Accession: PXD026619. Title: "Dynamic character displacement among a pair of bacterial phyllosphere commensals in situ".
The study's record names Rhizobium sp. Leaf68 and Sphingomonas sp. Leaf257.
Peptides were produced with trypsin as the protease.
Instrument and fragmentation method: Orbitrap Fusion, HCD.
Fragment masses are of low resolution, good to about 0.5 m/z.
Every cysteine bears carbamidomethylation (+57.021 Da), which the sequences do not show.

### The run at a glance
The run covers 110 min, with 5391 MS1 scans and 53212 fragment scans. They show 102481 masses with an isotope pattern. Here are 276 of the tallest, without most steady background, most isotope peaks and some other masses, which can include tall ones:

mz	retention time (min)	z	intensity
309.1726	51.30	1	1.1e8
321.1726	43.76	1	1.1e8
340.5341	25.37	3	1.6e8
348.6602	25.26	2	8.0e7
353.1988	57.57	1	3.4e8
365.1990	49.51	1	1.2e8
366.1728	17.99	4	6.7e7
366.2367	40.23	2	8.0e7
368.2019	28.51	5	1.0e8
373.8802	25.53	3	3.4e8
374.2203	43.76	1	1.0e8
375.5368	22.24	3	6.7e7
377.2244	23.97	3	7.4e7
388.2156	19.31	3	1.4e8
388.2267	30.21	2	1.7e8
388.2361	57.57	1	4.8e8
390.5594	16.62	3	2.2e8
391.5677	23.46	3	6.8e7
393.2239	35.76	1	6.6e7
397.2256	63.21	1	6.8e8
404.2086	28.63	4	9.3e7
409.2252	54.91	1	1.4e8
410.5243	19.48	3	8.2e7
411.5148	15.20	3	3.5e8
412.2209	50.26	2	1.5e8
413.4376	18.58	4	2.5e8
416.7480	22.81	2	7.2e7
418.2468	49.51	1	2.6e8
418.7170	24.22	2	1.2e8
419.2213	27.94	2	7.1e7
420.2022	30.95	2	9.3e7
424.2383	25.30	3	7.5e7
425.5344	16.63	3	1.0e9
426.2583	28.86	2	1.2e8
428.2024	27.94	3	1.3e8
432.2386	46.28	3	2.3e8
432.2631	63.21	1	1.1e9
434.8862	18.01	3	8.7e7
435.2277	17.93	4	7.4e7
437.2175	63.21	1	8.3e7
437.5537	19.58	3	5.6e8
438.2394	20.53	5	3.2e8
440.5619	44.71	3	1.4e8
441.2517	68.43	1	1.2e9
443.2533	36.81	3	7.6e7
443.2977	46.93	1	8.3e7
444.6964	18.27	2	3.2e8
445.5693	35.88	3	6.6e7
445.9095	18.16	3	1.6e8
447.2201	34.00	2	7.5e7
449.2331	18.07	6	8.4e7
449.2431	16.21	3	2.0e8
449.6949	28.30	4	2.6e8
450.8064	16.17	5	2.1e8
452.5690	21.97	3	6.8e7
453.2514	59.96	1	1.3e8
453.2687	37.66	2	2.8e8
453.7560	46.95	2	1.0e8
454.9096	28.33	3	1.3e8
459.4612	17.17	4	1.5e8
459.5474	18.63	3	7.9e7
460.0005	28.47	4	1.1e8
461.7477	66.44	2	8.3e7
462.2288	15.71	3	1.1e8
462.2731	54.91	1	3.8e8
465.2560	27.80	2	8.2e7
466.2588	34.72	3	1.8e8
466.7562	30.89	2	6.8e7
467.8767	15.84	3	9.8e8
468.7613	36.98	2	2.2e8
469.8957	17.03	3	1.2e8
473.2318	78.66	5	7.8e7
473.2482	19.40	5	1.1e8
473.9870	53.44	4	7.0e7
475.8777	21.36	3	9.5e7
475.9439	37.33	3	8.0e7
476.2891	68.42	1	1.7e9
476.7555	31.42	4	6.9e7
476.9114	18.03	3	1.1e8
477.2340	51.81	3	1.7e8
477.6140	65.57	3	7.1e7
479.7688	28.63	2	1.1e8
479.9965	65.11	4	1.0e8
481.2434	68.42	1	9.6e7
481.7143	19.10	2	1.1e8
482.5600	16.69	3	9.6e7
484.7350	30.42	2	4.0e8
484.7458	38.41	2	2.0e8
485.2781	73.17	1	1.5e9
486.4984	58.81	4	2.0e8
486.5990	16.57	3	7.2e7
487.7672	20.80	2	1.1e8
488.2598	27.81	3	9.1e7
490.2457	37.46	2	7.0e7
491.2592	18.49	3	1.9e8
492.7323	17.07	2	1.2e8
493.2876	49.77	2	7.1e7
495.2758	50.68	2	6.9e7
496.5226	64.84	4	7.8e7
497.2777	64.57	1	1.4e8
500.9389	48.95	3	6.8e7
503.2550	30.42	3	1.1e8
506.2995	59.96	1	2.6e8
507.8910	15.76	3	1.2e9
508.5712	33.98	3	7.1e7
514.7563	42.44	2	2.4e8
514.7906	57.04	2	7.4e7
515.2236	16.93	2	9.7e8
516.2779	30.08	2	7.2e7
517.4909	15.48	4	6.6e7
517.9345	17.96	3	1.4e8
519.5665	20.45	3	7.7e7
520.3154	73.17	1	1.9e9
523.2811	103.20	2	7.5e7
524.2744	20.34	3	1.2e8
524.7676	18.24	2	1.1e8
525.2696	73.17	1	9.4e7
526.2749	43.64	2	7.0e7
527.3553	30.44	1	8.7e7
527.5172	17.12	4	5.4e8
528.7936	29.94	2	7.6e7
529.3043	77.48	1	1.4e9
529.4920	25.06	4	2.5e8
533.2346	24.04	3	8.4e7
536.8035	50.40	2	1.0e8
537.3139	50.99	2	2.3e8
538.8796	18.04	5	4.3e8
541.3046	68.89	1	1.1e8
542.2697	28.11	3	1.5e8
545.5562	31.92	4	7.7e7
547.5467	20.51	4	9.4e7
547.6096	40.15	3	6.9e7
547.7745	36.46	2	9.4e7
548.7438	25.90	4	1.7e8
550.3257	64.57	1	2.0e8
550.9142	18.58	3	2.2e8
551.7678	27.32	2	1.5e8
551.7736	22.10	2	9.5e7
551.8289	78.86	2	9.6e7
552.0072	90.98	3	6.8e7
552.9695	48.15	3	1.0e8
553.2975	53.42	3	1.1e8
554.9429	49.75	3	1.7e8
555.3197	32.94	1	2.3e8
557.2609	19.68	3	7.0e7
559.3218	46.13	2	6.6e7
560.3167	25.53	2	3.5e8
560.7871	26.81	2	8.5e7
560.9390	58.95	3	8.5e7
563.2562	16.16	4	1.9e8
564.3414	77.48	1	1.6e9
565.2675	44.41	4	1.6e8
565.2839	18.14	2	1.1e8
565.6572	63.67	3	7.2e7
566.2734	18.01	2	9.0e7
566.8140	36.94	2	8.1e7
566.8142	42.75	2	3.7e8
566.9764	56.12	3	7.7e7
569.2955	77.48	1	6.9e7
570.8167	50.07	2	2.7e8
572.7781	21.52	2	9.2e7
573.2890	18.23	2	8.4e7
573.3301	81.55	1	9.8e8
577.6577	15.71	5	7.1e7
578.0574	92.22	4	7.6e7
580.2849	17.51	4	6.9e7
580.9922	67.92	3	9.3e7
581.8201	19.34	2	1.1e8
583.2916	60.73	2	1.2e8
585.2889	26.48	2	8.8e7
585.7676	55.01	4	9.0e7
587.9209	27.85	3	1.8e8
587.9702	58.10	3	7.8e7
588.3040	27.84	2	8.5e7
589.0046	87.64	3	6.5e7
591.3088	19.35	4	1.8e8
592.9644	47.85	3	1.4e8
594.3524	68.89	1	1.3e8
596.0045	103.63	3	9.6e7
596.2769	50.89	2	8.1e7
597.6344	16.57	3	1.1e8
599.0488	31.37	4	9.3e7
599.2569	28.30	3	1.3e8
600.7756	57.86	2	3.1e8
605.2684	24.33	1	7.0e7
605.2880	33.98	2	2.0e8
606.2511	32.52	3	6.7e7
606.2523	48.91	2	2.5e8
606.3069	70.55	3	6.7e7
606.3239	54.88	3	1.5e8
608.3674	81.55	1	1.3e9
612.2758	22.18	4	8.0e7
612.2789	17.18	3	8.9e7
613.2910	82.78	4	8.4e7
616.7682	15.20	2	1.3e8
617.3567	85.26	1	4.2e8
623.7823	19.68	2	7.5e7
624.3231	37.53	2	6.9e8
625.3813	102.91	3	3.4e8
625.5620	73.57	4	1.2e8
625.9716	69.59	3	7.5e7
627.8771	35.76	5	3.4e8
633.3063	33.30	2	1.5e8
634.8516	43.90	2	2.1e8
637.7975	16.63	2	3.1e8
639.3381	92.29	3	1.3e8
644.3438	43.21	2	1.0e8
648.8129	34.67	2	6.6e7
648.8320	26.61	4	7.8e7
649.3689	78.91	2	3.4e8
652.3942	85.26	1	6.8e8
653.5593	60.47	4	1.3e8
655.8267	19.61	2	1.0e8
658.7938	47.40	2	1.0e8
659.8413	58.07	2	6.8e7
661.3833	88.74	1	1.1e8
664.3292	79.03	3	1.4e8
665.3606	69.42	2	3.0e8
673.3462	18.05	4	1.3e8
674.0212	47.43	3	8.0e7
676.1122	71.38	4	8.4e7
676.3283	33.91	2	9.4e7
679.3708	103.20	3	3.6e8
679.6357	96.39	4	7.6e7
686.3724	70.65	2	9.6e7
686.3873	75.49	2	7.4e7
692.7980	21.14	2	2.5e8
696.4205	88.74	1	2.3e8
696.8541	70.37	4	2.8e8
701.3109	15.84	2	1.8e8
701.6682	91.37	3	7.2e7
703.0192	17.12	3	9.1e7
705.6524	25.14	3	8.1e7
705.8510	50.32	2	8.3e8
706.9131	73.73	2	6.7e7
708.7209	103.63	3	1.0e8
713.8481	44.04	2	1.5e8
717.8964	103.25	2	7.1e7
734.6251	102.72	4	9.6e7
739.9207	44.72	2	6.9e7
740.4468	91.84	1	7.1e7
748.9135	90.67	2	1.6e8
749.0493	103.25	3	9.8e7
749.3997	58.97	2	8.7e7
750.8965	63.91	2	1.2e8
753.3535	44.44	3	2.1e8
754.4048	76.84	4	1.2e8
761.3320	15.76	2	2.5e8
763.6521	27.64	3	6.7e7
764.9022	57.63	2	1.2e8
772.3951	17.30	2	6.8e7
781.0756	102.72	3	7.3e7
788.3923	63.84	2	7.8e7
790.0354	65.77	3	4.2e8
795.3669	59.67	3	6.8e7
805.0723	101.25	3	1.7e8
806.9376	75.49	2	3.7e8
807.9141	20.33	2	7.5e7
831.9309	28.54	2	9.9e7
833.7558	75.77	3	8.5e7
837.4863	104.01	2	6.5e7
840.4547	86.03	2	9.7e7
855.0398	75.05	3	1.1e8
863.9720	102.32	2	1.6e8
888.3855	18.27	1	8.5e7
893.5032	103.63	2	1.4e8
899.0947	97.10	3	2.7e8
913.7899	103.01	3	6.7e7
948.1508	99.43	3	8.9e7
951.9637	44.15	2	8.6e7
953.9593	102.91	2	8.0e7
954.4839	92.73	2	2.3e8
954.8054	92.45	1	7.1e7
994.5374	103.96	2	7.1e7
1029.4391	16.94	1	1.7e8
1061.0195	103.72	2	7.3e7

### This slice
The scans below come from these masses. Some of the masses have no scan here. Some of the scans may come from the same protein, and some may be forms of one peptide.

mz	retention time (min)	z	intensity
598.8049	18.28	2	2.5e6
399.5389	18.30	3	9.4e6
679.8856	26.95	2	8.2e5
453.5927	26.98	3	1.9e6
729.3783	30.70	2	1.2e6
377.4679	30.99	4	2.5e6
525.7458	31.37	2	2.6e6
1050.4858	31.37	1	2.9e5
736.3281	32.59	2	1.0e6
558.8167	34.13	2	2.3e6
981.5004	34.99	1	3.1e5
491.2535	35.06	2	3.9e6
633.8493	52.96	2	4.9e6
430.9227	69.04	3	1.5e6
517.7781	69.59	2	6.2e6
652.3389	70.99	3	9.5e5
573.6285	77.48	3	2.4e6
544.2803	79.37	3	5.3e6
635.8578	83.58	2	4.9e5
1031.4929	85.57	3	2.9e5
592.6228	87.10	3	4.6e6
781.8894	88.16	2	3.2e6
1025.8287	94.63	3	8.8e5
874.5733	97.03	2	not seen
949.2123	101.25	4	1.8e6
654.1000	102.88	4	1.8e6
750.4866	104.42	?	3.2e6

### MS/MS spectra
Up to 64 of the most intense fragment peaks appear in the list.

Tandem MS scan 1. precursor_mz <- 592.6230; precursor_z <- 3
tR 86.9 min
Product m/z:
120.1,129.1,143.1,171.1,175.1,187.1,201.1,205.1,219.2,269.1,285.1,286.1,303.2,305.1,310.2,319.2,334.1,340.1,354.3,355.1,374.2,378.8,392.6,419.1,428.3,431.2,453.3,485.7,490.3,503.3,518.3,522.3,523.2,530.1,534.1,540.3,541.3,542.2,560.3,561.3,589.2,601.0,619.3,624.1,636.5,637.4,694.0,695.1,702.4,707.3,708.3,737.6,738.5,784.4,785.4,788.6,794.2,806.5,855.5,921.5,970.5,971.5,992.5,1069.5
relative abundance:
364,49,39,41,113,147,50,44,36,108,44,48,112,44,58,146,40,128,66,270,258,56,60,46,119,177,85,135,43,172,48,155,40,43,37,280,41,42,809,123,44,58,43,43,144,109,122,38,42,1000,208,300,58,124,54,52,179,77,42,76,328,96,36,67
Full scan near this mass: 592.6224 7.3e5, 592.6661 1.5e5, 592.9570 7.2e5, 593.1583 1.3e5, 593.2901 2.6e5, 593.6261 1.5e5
Possible peptides: {"MHALSPFADVFGEAGAR": "99%"}
Protein: 3,4-dihydroxy-2-butanone 4-phosphate synthase (ribB, A0ABU5LRI3, Sphingomonas sanguinis)
Interpreted peaks:
120.1  immonium F
175.1  y1
269.1  b2
286.1  y3-NH3
303.2  y3
319.2  b6^2+
340.1  b3
354.3  y7^2+
374.2  y4
428.3  b8^2+
453.3  b4
485.7  b9^2+
503.3  y5
522.3  b5-H2O
523.2  b5-H2O iso1
540.3  b5
541.3  b5 iso1
560.3  y6
561.3  y6 iso1
707.3  y7
708.3  y7 iso1
737.6  b14^2+
784.4  b7
785.4  b7 iso1
806.5  y8
855.5  b8
921.5  y9
970.5  b9
971.5  b9 iso1
992.5  y10
1069.5  b10

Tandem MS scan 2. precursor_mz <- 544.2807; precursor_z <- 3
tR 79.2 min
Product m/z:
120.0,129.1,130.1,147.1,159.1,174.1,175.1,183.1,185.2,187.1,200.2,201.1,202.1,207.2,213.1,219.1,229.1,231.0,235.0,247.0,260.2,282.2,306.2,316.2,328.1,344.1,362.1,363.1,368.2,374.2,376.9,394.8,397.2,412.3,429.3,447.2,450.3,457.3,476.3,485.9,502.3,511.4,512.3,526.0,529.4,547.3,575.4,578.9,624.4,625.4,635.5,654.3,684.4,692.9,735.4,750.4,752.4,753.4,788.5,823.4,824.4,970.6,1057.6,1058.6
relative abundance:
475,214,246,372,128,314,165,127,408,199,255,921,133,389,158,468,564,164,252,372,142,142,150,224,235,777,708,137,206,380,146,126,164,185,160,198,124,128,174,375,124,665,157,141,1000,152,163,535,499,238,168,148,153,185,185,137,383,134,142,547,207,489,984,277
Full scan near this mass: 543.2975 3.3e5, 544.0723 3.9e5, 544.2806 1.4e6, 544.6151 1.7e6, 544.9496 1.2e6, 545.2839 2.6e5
Possible peptides: {"MDDLVSFAQLHNLK": "99%"}
Protein: 3,4-dihydroxy-2-butanone 4-phosphate synthase (ribB, A0ABU5LRI3, Sphingomonas sanguinis)
Interpreted peaks:
120.0  immonium F
129.1  y1-H2O
130.1  y1-NH3
147.1  y1
219.1  a2
229.1  b2-H2O
247.0  b2
260.2  y2
344.1  b3-H2O
362.1  b3
363.1  b3 iso1
374.2  y3
376.9  y6^2+
412.3  y7^2+
447.2  a4
485.9  y8^2+
511.4  y4
512.3  y4 iso1
529.4  y9^2+
578.9  y10^2+
624.4  y5
625.4  y5 iso1
635.5  y11^2+
692.9  y12^2+
735.4  y6-NH3
750.4  y13^2+
752.4  y6
753.4  y6 iso1
823.4  y7
824.4  y7 iso1
970.6  y8
1057.6  y9
1058.6  y9 iso1

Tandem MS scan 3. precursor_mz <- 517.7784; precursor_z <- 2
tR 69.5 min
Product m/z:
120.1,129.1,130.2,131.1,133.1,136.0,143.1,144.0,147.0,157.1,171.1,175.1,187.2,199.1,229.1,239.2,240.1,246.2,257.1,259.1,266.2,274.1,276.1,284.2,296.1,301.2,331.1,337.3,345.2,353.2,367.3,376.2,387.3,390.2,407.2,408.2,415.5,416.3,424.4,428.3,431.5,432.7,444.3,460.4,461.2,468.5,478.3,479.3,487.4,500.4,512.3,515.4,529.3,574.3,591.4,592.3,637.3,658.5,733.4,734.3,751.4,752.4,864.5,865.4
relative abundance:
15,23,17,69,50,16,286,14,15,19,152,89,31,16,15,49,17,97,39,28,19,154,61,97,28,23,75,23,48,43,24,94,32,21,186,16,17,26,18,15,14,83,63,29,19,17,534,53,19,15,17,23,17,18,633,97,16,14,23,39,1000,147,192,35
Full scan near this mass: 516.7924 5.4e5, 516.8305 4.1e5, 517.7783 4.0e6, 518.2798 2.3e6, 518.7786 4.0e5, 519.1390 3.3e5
Possible peptides: {"GLICLAMTR": "99%"}
Protein: 3,4-dihydroxy-2-butanone 4-phosphate synthase (ribB, A0ABU5LRI3, Sphingomonas sanguinis)
Interpreted peaks:
143.1  a2
171.1  b2
175.1  y1
259.1  y2-NH3
276.1  y2
284.2  b3
296.1  y5^2+
376.2  y6^2+
390.2  y3-NH3
407.2  y3
408.2  y3 iso1
416.3  a4
432.7  y7^2+
444.3  b4
460.4  y4-H2O
478.3  y4
479.3  y4 iso1
591.4  y5
592.3  y5 iso1
733.4  y6-H2O
734.3  y6-NH3
751.4  y6
752.4  y6 iso1
864.5  y7
865.4  y7 iso1

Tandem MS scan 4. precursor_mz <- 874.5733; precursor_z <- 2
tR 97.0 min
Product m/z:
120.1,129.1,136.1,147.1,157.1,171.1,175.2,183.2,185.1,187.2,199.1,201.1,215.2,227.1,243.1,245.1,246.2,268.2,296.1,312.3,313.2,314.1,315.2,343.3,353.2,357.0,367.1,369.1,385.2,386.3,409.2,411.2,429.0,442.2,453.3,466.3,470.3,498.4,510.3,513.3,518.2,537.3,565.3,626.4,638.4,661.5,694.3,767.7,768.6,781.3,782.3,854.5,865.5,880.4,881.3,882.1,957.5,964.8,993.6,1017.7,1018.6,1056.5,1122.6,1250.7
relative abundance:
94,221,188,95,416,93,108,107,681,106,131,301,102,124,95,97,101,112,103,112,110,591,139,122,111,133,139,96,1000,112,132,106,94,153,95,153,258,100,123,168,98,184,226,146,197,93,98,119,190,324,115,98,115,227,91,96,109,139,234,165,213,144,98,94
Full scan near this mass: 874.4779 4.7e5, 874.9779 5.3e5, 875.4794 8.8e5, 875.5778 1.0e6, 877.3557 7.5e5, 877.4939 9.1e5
Possible peptides: unassigned

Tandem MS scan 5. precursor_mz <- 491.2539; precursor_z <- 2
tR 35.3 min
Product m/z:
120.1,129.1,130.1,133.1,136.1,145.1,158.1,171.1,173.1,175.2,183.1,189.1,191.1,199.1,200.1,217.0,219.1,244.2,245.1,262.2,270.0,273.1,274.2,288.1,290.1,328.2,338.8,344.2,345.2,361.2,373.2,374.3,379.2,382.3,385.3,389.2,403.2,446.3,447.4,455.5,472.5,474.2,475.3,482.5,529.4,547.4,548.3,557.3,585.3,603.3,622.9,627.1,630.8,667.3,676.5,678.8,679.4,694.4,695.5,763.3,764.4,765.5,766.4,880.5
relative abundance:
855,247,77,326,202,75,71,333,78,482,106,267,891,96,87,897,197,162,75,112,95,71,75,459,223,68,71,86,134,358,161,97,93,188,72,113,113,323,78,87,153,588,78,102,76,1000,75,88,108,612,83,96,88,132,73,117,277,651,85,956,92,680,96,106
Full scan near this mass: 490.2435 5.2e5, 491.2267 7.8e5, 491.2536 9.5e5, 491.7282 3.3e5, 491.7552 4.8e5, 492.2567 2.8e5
Possible peptides: {"TDAFTTAVR": "99%"}
Protein: 3,4-dihydroxy-2-butanone 4-phosphate synthase (ribB, A0ABU5LRI3, Sphingomonas sanguinis)
Interpreted peaks:
120.1  immonium F
158.1  y1-NH3
175.2  y1
189.1  a2
199.1  b2-H2O
217.0  b2
270.0  b3-H2O
274.2  y2
288.1  b3
328.2  y3-NH3
338.8  y6-H2O^2+
345.2  y3
446.3  y4
447.4  y4 iso1
482.5  p-H2O^2+
529.4  y5-H2O
547.4  y5
548.3  y5 iso1
676.5  y6-H2O
694.4  y6
695.5  y6 iso1
765.5  y7
766.4  y7 iso1
880.5  y8

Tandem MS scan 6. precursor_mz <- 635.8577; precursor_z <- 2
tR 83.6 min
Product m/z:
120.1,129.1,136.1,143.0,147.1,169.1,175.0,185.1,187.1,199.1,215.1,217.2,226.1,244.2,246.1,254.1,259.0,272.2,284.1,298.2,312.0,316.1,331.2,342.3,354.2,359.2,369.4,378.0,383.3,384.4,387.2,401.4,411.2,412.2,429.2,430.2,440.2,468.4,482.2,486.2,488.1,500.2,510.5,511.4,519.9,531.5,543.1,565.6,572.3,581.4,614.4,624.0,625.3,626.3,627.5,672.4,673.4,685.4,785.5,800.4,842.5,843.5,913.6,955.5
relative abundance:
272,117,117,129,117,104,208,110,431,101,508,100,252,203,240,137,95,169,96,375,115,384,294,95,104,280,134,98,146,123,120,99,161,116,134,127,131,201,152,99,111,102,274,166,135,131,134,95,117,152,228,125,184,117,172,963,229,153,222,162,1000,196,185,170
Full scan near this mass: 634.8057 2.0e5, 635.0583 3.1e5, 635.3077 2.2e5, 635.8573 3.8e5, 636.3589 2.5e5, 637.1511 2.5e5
Possible peptides: {"VDTLGLPLMSPK": "99%"}
Protein: 3,4-dihydroxy-2-butanone 4-phosphate synthase (ribB, A0ABU5LRI3, Sphingomonas sanguinis)
Interpreted peaks:
129.1  y1-H2O
147.1  y1
187.1  a2
215.1  b2
226.1  y2-H2O
244.2  y2
298.2  b3-H2O
316.1  b3
331.2  y3
411.2  b4-H2O
429.2  b4
486.2  b5
581.4  b6-H2O
672.4  y6
673.4  y6 iso1
785.5  y7
842.5  y8
843.5  y8 iso1
955.5  y9

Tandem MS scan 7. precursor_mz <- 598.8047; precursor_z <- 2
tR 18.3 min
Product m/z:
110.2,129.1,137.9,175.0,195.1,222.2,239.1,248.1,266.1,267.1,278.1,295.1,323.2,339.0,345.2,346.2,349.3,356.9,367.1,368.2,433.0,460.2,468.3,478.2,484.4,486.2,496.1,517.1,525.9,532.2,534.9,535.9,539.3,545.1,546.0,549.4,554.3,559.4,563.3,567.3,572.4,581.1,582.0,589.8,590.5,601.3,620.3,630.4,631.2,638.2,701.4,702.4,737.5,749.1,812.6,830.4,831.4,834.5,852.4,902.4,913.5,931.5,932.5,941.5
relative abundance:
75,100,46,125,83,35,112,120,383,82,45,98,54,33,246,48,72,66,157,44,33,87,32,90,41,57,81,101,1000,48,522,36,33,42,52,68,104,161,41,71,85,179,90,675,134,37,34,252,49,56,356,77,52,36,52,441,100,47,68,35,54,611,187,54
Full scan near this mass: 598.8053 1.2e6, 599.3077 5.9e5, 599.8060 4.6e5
Possible peptides: {"AGHTEAAVDVAR": "99%"}
Protein: 3,4-dihydroxy-2-butanone 4-phosphate synthase (ribB, A0ABU5LRI3, Sphingomonas sanguinis)
Interpreted peaks:
110.2  immonium H
129.1  b2
175.0  y1
248.1  b3-H2O
266.1  b3
345.2  y3
349.3  b4-H2O
367.1  b4
368.2  b4 iso1
460.2  y4
468.3  a5
478.2  b5-H2O
496.1  b5
525.9  y10-H2O^2+
534.9  y10^2+
539.3  a6
549.4  b6-H2O
554.3  y11-H2O^2+
559.4  y5
563.3  y11^2+
567.3  b6
589.8  p-H2O^2+
620.3  b7-H2O
630.4  y6
631.2  y6 iso1
638.2  b7
701.4  y7
702.4  y7 iso1
830.4  y8
831.4  y8 iso1
834.5  b9-H2O
852.4  b9
913.5  y9-H2O
931.5  y9
932.5  y9 iso1

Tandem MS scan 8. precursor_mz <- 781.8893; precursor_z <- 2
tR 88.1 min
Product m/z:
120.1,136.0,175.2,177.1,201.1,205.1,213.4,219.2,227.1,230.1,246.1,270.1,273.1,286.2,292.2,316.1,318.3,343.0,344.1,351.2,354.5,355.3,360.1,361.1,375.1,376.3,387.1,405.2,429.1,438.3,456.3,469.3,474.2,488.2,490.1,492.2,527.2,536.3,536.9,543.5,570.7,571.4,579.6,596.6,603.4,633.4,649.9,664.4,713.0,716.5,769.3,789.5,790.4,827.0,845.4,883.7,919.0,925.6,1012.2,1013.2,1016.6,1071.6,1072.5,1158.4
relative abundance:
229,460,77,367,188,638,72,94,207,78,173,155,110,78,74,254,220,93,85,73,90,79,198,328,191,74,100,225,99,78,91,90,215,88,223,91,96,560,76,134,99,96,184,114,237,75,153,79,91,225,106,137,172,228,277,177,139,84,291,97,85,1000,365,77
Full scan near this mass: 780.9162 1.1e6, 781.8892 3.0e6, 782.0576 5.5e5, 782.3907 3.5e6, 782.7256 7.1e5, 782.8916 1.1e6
Possible peptides: {"GFLSSPEEIIDEAR": "95%"}
Protein: 3,4-dihydroxy-2-butanone 4-phosphate synthase (ribB, A0ABU5LRI3, Sphingomonas sanguinis)
Interpreted peaks:
120.1  immonium F
175.2  y1
177.1  a2
205.1  b2
246.1  y2
318.3  b3
375.1  y3
387.1  b4-H2O
405.2  b4
474.2  b5-H2O
490.1  y4
492.2  b5
536.3  y9^2+
571.4  b6-H2O
603.4  y5
716.5  y6
845.4  y7
1071.6  y9
1072.5  y9 iso1
1158.4  y10

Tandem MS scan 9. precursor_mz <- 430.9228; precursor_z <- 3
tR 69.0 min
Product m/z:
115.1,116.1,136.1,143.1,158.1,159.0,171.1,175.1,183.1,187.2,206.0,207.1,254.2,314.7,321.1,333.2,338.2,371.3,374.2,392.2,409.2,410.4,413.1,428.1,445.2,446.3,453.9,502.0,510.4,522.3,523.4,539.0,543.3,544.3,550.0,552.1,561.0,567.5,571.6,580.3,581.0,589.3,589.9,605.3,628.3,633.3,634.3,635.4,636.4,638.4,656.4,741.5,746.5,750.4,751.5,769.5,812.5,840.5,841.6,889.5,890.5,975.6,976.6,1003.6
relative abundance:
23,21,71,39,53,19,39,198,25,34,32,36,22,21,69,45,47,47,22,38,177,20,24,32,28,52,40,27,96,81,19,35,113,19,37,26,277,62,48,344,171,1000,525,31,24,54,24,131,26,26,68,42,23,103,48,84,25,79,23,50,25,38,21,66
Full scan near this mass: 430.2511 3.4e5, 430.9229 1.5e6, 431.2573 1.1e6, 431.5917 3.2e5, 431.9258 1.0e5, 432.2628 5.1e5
Possible peptides: {"IGTIRDLIAYR": "95%"}
Protein: 3,4-dihydroxy-2-butanone 4-phosphate synthase (ribB, A0ABU5LRI3, Sphingomonas sanguinis)
Interpreted peaks:
136.1  immonium Y
143.1  a2
158.1  y1-NH3
171.1  b2
175.1  y1
254.2  b3-H2O
321.1  y2-NH3
338.2  y2
392.2  y3-NH3
409.2  y3
410.4  y3 iso1
453.9  y7^2+
510.4  y8^2+
522.3  y4
523.4  y4 iso1
561.0  y9^2+
580.3  y10-H2O^2+
589.3  y10^2+
635.4  y5
636.4  y5 iso1
638.4  b6-H2O
656.4  b6
750.4  y6
769.5  b7

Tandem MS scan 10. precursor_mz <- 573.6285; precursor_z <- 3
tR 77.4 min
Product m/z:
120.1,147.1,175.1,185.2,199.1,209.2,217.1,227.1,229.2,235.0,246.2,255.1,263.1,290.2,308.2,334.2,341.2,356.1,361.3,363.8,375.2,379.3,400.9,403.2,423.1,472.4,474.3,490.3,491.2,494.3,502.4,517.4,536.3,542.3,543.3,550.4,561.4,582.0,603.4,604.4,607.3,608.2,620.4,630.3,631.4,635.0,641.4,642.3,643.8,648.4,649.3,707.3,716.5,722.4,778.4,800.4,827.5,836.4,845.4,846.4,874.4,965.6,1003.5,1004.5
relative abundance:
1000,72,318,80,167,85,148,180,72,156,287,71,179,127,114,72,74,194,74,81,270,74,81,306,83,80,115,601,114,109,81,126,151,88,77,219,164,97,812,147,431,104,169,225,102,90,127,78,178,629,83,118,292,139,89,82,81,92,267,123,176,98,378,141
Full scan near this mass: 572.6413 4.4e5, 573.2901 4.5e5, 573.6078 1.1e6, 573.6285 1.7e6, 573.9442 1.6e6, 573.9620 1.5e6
Compared with scan 8, this peptide measures about 156.10 Da heavier. The peaks in common include that scan's y1, y2, y3, y4, y5, y6, y7 and y9^2+. Shifted by that mass: scan 8's b2 to 361.3 (b3 here), b3 to 474.3 (b4 here), b4 to 561.4 (b5 here), b5 to 648.4 (b6 here).
Possible peptides: {"RGFLSSPEEIIDEAR": "99%"}
Protein: 3,4-dihydroxy-2-butanone 4-phosphate synthase (ribB, A0ABU5LRI3, Sphingomonas sanguinis)
Interpreted peaks:
120.1  immonium F
175.1  y1
229.2  y2-NH3
246.2  y2
361.3  b3
375.2  y3
423.1  y7^2+
472.4  y4-H2O
474.3  b4
490.3  y4
491.2  y4 iso1
502.4  b9^2+
536.3  y9^2+
561.4  b5
603.4  y5
604.4  y5 iso1
620.4  a6
630.3  b6-H2O
631.4  b6-H2O iso1
648.4  b6
649.3  b6 iso1
716.5  y6
827.5  y7-H2O
845.4  y7
846.4  y7 iso1
874.4  b8
1003.5  b9
1004.5  b9 iso1

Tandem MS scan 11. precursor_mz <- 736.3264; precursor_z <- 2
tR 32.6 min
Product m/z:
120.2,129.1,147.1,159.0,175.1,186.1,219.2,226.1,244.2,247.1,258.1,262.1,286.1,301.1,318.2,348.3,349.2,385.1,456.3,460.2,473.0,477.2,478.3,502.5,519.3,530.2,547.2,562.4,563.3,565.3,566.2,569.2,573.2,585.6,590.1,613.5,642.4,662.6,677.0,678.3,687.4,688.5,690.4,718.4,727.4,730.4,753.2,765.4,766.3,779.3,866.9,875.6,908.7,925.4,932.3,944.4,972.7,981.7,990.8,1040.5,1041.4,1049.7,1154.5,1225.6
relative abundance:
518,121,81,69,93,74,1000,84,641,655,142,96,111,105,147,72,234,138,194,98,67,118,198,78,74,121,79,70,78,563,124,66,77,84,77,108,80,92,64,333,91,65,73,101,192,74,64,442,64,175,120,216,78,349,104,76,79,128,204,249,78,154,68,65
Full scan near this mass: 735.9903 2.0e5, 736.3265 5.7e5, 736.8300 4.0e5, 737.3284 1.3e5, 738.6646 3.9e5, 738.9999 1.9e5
Possible peptides: {"FVANDCSLSESSR": "99%"}
Protein: DNA mismatch repair protein MutS (mutS, A0A147ITM5, Sphingomonas sanguinis)
Interpreted peaks:
175.1  y1
219.2  a2
244.2  y2-H2O
247.1  b2
262.1  y2
318.2  b3
349.2  y3
460.2  y4-H2O
478.3  y4
519.3  a5
530.2  b5-NH3
565.3  y5
566.2  y5 iso1
613.5  y11^2+
678.3  y6
727.4  p-H2O^2+
765.4  y7
925.4  y8
1040.5  y9
1041.4  y9 iso1
1154.5  y10
1225.6  y11

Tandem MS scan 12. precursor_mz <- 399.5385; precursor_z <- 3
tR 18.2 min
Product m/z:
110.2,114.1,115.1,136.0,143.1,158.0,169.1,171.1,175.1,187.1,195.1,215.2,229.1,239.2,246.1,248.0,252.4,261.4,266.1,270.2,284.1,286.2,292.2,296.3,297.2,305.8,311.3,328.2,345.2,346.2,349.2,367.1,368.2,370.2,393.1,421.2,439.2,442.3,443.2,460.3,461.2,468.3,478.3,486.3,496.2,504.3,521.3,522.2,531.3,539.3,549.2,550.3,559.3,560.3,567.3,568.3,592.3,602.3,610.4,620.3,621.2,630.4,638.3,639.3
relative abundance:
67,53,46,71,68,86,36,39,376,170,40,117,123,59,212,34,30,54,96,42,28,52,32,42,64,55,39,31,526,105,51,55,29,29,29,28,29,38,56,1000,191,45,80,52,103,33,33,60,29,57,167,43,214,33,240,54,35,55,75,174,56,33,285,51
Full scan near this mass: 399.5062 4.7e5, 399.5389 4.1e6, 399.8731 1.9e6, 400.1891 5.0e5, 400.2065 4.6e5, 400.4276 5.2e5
Same neutral mass as scan 7, at another charge and at about the same time. Recurring here: that scan's b5, b6, b7, y1, y3, y4, y5 and y6.
Possible peptides: {"AGHTEAAVDVAR": "99%"}
Protein: 3,4-dihydroxy-2-butanone 4-phosphate synthase (ribB, A0ABU5LRI3, Sphingomonas sanguinis)
Interpreted peaks:
158.0  y1-NH3
175.1  y1
229.1  y2-NH3
246.1  y2
266.1  b3
345.2  y3
349.2  b4-H2O
367.1  b4
460.3  y4
461.2  y4 iso1
496.2  b5
549.2  b6-H2O
550.3  b6-H2O iso1
559.3  y5
560.3  y5 iso1
567.3  b6
568.3  b6 iso1
620.3  b7-H2O
621.2  b7-H2O iso1
630.4  y6
638.3  b7
639.3  b7 iso1

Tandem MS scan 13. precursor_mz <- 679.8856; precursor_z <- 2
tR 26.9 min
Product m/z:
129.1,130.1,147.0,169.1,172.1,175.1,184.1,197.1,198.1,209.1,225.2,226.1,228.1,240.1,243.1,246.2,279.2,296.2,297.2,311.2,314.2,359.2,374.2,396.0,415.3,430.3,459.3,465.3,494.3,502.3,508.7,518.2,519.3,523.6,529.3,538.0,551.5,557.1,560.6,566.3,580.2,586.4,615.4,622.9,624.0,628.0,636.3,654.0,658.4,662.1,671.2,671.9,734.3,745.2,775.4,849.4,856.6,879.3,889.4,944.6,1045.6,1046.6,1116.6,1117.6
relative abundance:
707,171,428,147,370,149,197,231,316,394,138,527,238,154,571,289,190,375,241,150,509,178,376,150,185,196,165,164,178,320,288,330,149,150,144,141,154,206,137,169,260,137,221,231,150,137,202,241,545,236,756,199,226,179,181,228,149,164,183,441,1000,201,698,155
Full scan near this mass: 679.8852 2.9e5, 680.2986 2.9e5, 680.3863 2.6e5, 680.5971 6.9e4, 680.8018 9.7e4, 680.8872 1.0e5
Possible peptides: {"NKATGTEQVALVK": "99%"}
Protein: 3,4-dihydroxy-2-butanone 4-phosphate synthase (ribB, A0ABU5LRI3, Sphingomonas sanguinis)
Interpreted peaks:
129.1  y1-H2O
147.0  y1
225.2  b2-H2O
226.1  b2-NH3
228.1  y2-H2O
243.1  b2
246.2  y2
296.2  b3-H2O
314.2  b3
359.2  y3
415.3  b4
430.3  y4
465.3  b9^2+
523.6  y10^2+
529.3  y5
622.9  y12^2+
671.2  p-H2O^2+
944.6  y9
1045.6  y10
1046.6  y10 iso1
1116.6  y11
1117.6  y11 iso1

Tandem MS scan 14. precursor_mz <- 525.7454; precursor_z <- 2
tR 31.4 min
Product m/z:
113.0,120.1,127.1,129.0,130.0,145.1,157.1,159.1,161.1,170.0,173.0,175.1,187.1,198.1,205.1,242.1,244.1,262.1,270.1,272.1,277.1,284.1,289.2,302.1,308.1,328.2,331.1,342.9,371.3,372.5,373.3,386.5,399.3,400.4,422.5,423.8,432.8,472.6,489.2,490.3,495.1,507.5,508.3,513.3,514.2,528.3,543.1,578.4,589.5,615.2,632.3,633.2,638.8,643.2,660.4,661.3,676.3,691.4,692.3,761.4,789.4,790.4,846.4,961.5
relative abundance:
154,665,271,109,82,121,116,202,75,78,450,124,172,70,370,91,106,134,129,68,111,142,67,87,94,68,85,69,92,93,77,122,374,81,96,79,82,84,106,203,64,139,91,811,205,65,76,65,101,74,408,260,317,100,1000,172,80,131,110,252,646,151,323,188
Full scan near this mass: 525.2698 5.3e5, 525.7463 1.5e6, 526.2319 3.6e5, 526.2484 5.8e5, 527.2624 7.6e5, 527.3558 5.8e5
Possible peptides: {"RIENFEGDA": "99%"}
Protein: 3,4-dihydroxy-2-butanone 4-phosphate synthase (ribB, A0ABU5LRI3, Sphingomonas sanguinis)
Interpreted peaks:
120.1  immonium F
187.1  y2-H2O
205.1  y2
242.1  a2
244.1  y3-H2O
262.1  y3
270.1  b2
371.3  a3
399.3  b3
400.4  b3 iso1
423.8  b7^2+
513.3  b4
514.2  b4 iso1
660.4  b5
661.3  b5 iso1
761.4  a6
789.4  b6
790.4  b6 iso1
846.4  b7
961.5  b8

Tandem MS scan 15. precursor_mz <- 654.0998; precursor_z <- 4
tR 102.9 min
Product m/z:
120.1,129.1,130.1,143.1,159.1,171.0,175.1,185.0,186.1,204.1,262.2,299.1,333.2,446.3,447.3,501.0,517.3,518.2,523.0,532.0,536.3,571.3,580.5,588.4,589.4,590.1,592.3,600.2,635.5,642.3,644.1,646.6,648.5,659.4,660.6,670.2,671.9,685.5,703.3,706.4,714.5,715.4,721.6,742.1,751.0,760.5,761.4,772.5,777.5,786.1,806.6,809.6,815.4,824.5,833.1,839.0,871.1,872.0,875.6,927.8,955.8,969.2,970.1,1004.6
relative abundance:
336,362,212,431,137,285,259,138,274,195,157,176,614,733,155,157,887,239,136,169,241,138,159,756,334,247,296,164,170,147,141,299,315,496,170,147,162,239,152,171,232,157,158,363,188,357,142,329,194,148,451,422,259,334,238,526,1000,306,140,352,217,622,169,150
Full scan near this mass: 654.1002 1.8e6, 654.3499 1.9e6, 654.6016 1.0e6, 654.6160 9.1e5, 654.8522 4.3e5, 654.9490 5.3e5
Possible peptides: {"VAQAGAHALAAEAAHLEELTAAALASR": "99%"}
Protein: DNA mismatch repair protein MutS (mutS, A0A147ITM5, Sphingomonas sanguinis)
Interpreted peaks:
143.1  a2
171.0  b2
175.1  y1
262.2  y2
299.1  b3
333.2  y3
446.3  y4
447.3  y4 iso1
517.3  y5
518.2  y5 iso1
571.3  y6-NH3
588.4  y6
589.4  y6 iso1
635.5  b7
642.3  y7-NH3
659.4  y7
660.6  y7 iso1
685.5  b15^2+
706.4  b8
742.1  b16^2+
760.5  y8
761.4  y8 iso1
772.5  y24^3+
806.6  b17^2+
815.4  y25^3+
839.0  y26^3+
871.1  b18^2+
927.8  b19^2+
969.2  b20-H2O^2+
1004.6  b21-H2O^2+

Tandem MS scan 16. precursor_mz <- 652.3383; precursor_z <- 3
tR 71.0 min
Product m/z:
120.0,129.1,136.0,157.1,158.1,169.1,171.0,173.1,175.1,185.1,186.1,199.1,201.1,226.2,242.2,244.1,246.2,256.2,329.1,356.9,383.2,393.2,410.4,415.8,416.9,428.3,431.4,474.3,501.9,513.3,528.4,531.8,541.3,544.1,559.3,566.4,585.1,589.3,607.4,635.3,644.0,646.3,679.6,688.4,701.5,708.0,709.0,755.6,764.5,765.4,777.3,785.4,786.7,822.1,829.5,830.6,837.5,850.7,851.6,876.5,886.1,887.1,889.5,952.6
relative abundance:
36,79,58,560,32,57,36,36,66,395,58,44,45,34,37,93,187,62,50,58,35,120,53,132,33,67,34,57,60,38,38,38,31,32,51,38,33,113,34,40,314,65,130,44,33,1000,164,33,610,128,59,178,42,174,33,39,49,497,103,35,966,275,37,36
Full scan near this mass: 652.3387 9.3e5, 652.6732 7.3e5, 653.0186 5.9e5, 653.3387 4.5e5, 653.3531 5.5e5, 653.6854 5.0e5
Possible peptides: {"ALAGDIGAPLMDRDAIEAR": "99%"}
Protein: DNA mismatch repair protein MutS (mutS, A0A147ITM5, Sphingomonas sanguinis)
Interpreted peaks:
157.1  y1-H2O or a2
175.1  y1
185.1  b2
246.2  y2
256.2  b3
415.8  y7^2+
428.3  b5
559.3  y5
644.0  y11^2+
679.6  y12^2+
708.0  y13^2+
764.5  y14^2+
822.1  y15^2+
850.7  y16^2+
886.1  y17^2+

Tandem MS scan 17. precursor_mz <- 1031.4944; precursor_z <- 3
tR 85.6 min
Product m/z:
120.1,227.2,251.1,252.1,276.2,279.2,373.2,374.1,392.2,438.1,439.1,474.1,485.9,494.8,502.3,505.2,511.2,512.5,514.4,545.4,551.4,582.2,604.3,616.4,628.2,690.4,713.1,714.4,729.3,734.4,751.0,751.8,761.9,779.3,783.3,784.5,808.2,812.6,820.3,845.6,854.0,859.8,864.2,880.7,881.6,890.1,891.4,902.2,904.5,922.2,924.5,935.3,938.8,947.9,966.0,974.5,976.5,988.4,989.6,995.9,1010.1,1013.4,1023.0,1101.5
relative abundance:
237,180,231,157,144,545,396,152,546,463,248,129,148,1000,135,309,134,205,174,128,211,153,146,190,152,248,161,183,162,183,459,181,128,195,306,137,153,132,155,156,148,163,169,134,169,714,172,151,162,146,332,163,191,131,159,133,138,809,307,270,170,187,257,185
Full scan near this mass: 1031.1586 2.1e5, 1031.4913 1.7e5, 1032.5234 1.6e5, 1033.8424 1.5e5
Possible peptides: {"MFILVDDEDRENEGDLVIPAQM[Oxidation]ATPEK selected as M+1": "99%"}
Protein: 3,4-dihydroxy-2-butanone 4-phosphate synthase (ribB, A0ABU5LRI3, Sphingomonas sanguinis)
Interpreted peaks:
120.1  immonium F
251.1  a2
276.2  y2
279.2  b2
373.2  y3
392.2  b3
494.8  y9^2+
505.2  b4
545.4  y5
551.4  y10^2+
604.3  b5
808.2  y15^2+
820.3  y7
890.1  b15^2+
891.4  y8
938.8  y25^3+
988.4  y9
989.6  y9 iso1
995.9  b17^2+
1101.5  y10 or b19^2+

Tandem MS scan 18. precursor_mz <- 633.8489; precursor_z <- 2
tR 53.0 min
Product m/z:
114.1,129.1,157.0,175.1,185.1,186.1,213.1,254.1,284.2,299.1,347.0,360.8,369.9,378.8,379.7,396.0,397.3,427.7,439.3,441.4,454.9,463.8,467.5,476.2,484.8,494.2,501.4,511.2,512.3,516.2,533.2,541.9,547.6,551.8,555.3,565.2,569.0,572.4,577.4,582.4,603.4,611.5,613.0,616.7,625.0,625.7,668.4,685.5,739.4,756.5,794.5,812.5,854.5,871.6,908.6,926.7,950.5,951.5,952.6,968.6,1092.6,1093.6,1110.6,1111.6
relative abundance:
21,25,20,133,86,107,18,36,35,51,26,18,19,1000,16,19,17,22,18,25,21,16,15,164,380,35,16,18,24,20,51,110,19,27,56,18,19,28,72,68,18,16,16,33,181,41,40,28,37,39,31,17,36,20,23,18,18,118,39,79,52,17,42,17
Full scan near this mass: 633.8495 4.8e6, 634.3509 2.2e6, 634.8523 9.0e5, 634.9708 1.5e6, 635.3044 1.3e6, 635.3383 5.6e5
Possible peptides: {"[Acetyl]-AANPDALAGLRR": "99%"}
Protein: a variant or close relative of 3,4-dihydroxy-2-butanone 4-phosphate synthase (ribB, A0ABU5LRI3, Sphingomonas sanguinis)
Interpreted peaks:
114.1  b1
175.1  y1
185.1  b2
299.1  b3
378.8  y7^2+
476.2  y9-H2O^2+ or y9-NH3^2+
484.8  y9^2+
494.2  b5-NH3
541.9  y10^2+
555.3  y5-NH3
572.4  y5
577.4  y11^2+
582.4  b6
625.0  p-H2O^2+
668.4  y6-NH3
685.5  y6
739.4  y7-NH3
756.5  y7
854.5  y8-NH3
871.6  y8
951.5  y9-NH3
952.6  y9-NH3 iso1
968.6  y9
1092.6  b11
1093.6  b11 iso1

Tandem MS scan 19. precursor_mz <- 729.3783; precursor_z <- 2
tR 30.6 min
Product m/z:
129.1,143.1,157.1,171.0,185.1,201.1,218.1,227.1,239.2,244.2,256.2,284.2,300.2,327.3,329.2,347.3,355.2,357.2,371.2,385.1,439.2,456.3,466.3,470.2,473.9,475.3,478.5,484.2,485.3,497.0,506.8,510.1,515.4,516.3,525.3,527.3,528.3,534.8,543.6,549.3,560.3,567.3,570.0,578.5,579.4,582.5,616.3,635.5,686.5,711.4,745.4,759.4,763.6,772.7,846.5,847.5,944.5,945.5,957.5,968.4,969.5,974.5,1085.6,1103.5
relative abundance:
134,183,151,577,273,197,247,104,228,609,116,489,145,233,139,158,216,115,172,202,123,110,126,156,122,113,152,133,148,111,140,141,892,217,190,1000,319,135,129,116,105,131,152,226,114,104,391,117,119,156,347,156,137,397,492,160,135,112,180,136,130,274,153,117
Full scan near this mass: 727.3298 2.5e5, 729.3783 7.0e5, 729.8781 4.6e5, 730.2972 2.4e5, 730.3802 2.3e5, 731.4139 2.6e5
Possible peptides: {"VAIAEQTETPAEAK": "99%"}
Protein: DNA mismatch repair protein MutS (mutS, A0A147ITM5, Sphingomonas sanguinis)
Interpreted peaks:
129.1  y1-H2O
143.1  a2
171.0  b2
201.1  y2-NH3
218.1  y2
256.2  a3
284.2  b3
327.3  a4
329.2  y3-H2O
347.3  y3
355.2  b4
456.3  a5
466.3  b5-H2O
484.2  b5
515.4  y5
516.3  y5 iso1
616.3  y6
745.4  y7
846.5  y8
847.5  y8 iso1
957.5  y9-NH3
974.5  y9
1103.5  y10

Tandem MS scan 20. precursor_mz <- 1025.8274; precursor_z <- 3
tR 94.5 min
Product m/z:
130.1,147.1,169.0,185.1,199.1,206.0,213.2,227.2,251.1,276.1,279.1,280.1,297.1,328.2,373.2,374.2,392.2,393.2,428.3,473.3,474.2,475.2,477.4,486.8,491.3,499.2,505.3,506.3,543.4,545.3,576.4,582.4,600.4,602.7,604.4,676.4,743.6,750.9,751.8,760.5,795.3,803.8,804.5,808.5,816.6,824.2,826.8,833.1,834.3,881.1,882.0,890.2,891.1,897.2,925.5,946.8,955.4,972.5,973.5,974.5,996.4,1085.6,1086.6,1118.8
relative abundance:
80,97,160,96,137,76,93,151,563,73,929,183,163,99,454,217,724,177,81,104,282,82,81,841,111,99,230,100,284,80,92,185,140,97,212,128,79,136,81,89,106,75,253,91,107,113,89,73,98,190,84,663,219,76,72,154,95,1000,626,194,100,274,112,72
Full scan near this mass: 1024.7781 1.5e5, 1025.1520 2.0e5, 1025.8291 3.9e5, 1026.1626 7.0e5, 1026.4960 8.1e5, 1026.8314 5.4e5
Possible peptides: {"MFILVDDEDRENEGDLVIPAQMATPEK": "99%"}
Protein: 3,4-dihydroxy-2-butanone 4-phosphate synthase (ribB, A0ABU5LRI3, Sphingomonas sanguinis)
Interpreted peaks:
130.1  y1-NH3
147.1  y1
251.1  a2
276.1  y2
279.1  b2
373.2  y3
392.2  b3
393.2  b3 iso1
474.2  y4
475.2  y4 iso1
486.8  y9^2+
505.3  b4
506.3  b4 iso1
543.4  y10^2+
545.3  y5
576.4  a5
604.4  b5
676.4  y6
803.8  b13^2+
834.3  b7
881.1  b15-H2O^2+
890.2  b15^2+
955.4  y9-NH3
972.5  y9
973.5  y9 iso1
1085.6  y10
1086.6  y10 iso1

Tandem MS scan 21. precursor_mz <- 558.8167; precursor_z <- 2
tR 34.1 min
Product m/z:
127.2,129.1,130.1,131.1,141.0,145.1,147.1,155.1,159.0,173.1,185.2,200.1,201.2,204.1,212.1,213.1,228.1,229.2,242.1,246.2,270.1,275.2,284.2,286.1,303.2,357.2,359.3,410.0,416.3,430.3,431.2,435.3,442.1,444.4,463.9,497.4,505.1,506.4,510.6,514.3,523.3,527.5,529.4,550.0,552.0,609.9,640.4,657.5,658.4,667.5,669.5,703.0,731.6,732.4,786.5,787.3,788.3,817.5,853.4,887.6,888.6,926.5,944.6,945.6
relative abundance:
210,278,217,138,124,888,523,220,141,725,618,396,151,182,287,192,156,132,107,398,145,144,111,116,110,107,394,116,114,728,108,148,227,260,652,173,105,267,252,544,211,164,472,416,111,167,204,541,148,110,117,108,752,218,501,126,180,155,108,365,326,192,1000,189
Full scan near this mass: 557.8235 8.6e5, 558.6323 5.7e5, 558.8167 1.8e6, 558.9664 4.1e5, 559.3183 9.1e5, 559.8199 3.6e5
Against scan 13, the neutral mass is about 242.14 Da lighter. Shared peaks include that scan's y1, y2, y3, y4, y5, y9 and y10^2+. Moved by the same mass: that scan's b4 to 173.1 (b2 here).
Possible peptides: {"ATGTEQVALVK": "99%"}
Protein: 3,4-dihydroxy-2-butanone 4-phosphate synthase (ribB, A0ABU5LRI3, Sphingomonas sanguinis)
Interpreted peaks:
129.1  y1-H2O
145.1  a2
147.1  y1
155.1  b2-H2O
173.1  b2
212.1  b3-H2O
228.1  y2-H2O
246.2  y2
303.2  a4
359.3  y3
430.3  y4
431.2  y4 iso1
444.4  y8^2+
523.3  y10^2+
529.4  y5
550.0  p-H2O^2+
640.4  y6-NH3
657.5  y6
658.4  y6 iso1
786.5  y7
787.3  y7 iso1
853.4  b9-H2O
887.6  y8
944.6  y9
945.6  y9 iso1

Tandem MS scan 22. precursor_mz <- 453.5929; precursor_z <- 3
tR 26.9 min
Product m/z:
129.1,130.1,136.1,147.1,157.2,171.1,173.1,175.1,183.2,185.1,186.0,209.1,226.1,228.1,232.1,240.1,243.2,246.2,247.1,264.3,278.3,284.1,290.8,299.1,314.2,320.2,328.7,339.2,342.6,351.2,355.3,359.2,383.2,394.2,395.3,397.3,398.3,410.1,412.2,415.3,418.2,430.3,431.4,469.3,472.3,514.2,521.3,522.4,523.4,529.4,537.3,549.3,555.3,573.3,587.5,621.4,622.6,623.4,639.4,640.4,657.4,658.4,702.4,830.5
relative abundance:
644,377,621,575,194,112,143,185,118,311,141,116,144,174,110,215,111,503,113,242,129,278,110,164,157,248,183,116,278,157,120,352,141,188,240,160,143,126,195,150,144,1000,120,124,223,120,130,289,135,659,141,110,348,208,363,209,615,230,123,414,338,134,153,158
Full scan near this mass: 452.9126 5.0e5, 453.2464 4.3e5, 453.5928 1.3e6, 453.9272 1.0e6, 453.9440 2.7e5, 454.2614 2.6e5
The same neutral mass as scan 13, in a different charge state and at about the same time. The peaks in common include scan 13's b2, b3, y1, y2, y3, y4 and y5.
Possible peptides: {"NKATGTEQVALVK": "99%"}
Protein: 3,4-dihydroxy-2-butanone 4-phosphate synthase (ribB, A0ABU5LRI3, Sphingomonas sanguinis)
Interpreted peaks:
129.1  y1-H2O
147.1  y1
226.1  b2-NH3
243.2  b2
246.2  y2
278.3  b6-H2O^2+
314.2  b3
359.2  y3
412.2  y4-H2O
430.3  y4
431.4  y4 iso1
472.3  b5
529.4  y5
555.3  b6-H2O
573.3  b6
657.4  y6
658.4  y6 iso1
702.4  b7
830.5  b8

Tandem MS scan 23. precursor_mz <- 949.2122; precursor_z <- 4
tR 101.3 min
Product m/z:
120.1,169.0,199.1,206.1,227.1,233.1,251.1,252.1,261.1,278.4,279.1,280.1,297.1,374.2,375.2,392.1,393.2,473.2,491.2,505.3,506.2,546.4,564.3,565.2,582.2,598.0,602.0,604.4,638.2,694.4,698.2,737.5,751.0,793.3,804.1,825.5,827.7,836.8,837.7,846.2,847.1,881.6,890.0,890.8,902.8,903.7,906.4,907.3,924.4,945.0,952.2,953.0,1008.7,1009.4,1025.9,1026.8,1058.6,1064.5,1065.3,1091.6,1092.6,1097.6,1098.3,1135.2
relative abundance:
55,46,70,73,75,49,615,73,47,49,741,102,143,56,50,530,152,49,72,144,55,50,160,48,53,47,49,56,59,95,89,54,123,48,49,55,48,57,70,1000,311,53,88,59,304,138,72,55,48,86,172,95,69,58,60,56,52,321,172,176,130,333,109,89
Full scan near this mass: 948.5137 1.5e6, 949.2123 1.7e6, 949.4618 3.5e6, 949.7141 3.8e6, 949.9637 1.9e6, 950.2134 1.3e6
Against scan 20, this peptide measures about 718.36 Da heavier. The peaks in common include scan 20's b2, b3, b4, b5, b13^2+ and b15^2+. Shifted by that mass, divided by the ion's charge: scan 20's y3 to 1091.6 (y9 here), y9^2+ to 846.2 (y15^2+ here), y10^2+ to 902.8 (y16^2+ here).
Possible peptides: {"MFILVDDEDRENEGDLVIPAQMATPEKVNFMAR": "90%"}
Protein: 3,4-dihydroxy-2-butanone 4-phosphate synthase (ribB, A0ABU5LRI3, Sphingomonas sanguinis)
Interpreted peaks:
120.1  immonium F
251.1  a2
261.1  b2-H2O
279.1  b2
374.2  b3-H2O
392.1  b3
393.2  b3 iso1
505.3  b4
546.4  y9^2+
604.4  b5
638.2  y5
698.2  y12^2+
737.5  y6
804.1  b13^2+
846.2  y15^2+
890.0  b15^2+
902.8  y16^2+
945.0  p-H2O^4+
952.2  y17^2+
1008.7  y18^2+
1064.5  y28^3+
1091.6  y9
1092.6  y9 iso1
1097.6  y29^3+
1135.2  y30^3+

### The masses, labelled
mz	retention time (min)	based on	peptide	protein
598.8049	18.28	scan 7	AGHTEAAVDVAR	ribB
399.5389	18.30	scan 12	AGHTEAAVDVAR	ribB
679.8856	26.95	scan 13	NKATGTEQVALVK	ribB
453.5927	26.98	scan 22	NKATGTEQVALVK	ribB
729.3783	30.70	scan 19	VAIAEQTETPAEAK	mutS
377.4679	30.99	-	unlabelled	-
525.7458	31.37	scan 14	RIENFEGDA	ribB
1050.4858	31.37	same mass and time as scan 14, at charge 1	RIENFEGDA	ribB
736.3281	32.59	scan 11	FVANDCSLSESSR	mutS
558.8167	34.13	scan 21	ATGTEQVALVK	ribB
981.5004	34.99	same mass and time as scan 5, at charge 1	TDAFTTAVR	ribB
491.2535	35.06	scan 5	TDAFTTAVR	ribB
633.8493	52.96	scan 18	[Acetyl]-AANPDALAGLRR	a variant or close relative of ribB
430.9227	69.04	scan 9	IGTIRDLIAYR	ribB
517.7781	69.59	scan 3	GLICLAMTR	ribB
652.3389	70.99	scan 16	ALAGDIGAPLMDRDAIEAR	mutS
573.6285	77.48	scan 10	RGFLSSPEEIIDEAR	ribB
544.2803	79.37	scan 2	MDDLVSFAQLHNLK	ribB
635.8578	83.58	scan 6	VDTLGLPLMSPK	ribB
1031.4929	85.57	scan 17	MFILVDDEDRENEGDLVIPAQM[Oxidation]ATPEK selected as M+1	ribB
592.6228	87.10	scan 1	MHALSPFADVFGEAGAR	ribB
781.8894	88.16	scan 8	GFLSSPEEIIDEAR	ribB
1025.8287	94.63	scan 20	MFILVDDEDRENEGDLVIPAQMATPEK	ribB
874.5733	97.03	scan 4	unlabelled	-
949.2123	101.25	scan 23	MFILVDDEDRENEGDLVIPAQMATPEKVNFMAR	ribB
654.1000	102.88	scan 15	VAQAGAHALAAEAAHLEELTAAALASR	mutS
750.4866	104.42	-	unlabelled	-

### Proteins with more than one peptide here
- Scans 1, 2, 3, 5, 6, 7, 8, 9, 10, 12, 13, 14, 17, 18, 20, 21, 22 and 23: 15 peptides of 3,4-dihydroxy-2-butanone 4-phosphate synthase (ribB, A0ABU5LRI3, Sphingomonas sanguinis) or of its close relatives.
- Scans 11, 15, 16 and 19: 4 peptides of DNA mismatch repair protein MutS (mutS, A0A147ITM5, Sphingomonas sanguinis). These scans cover residues 78-91, 293-311, 505-531 and 591-603 of its 856 residues.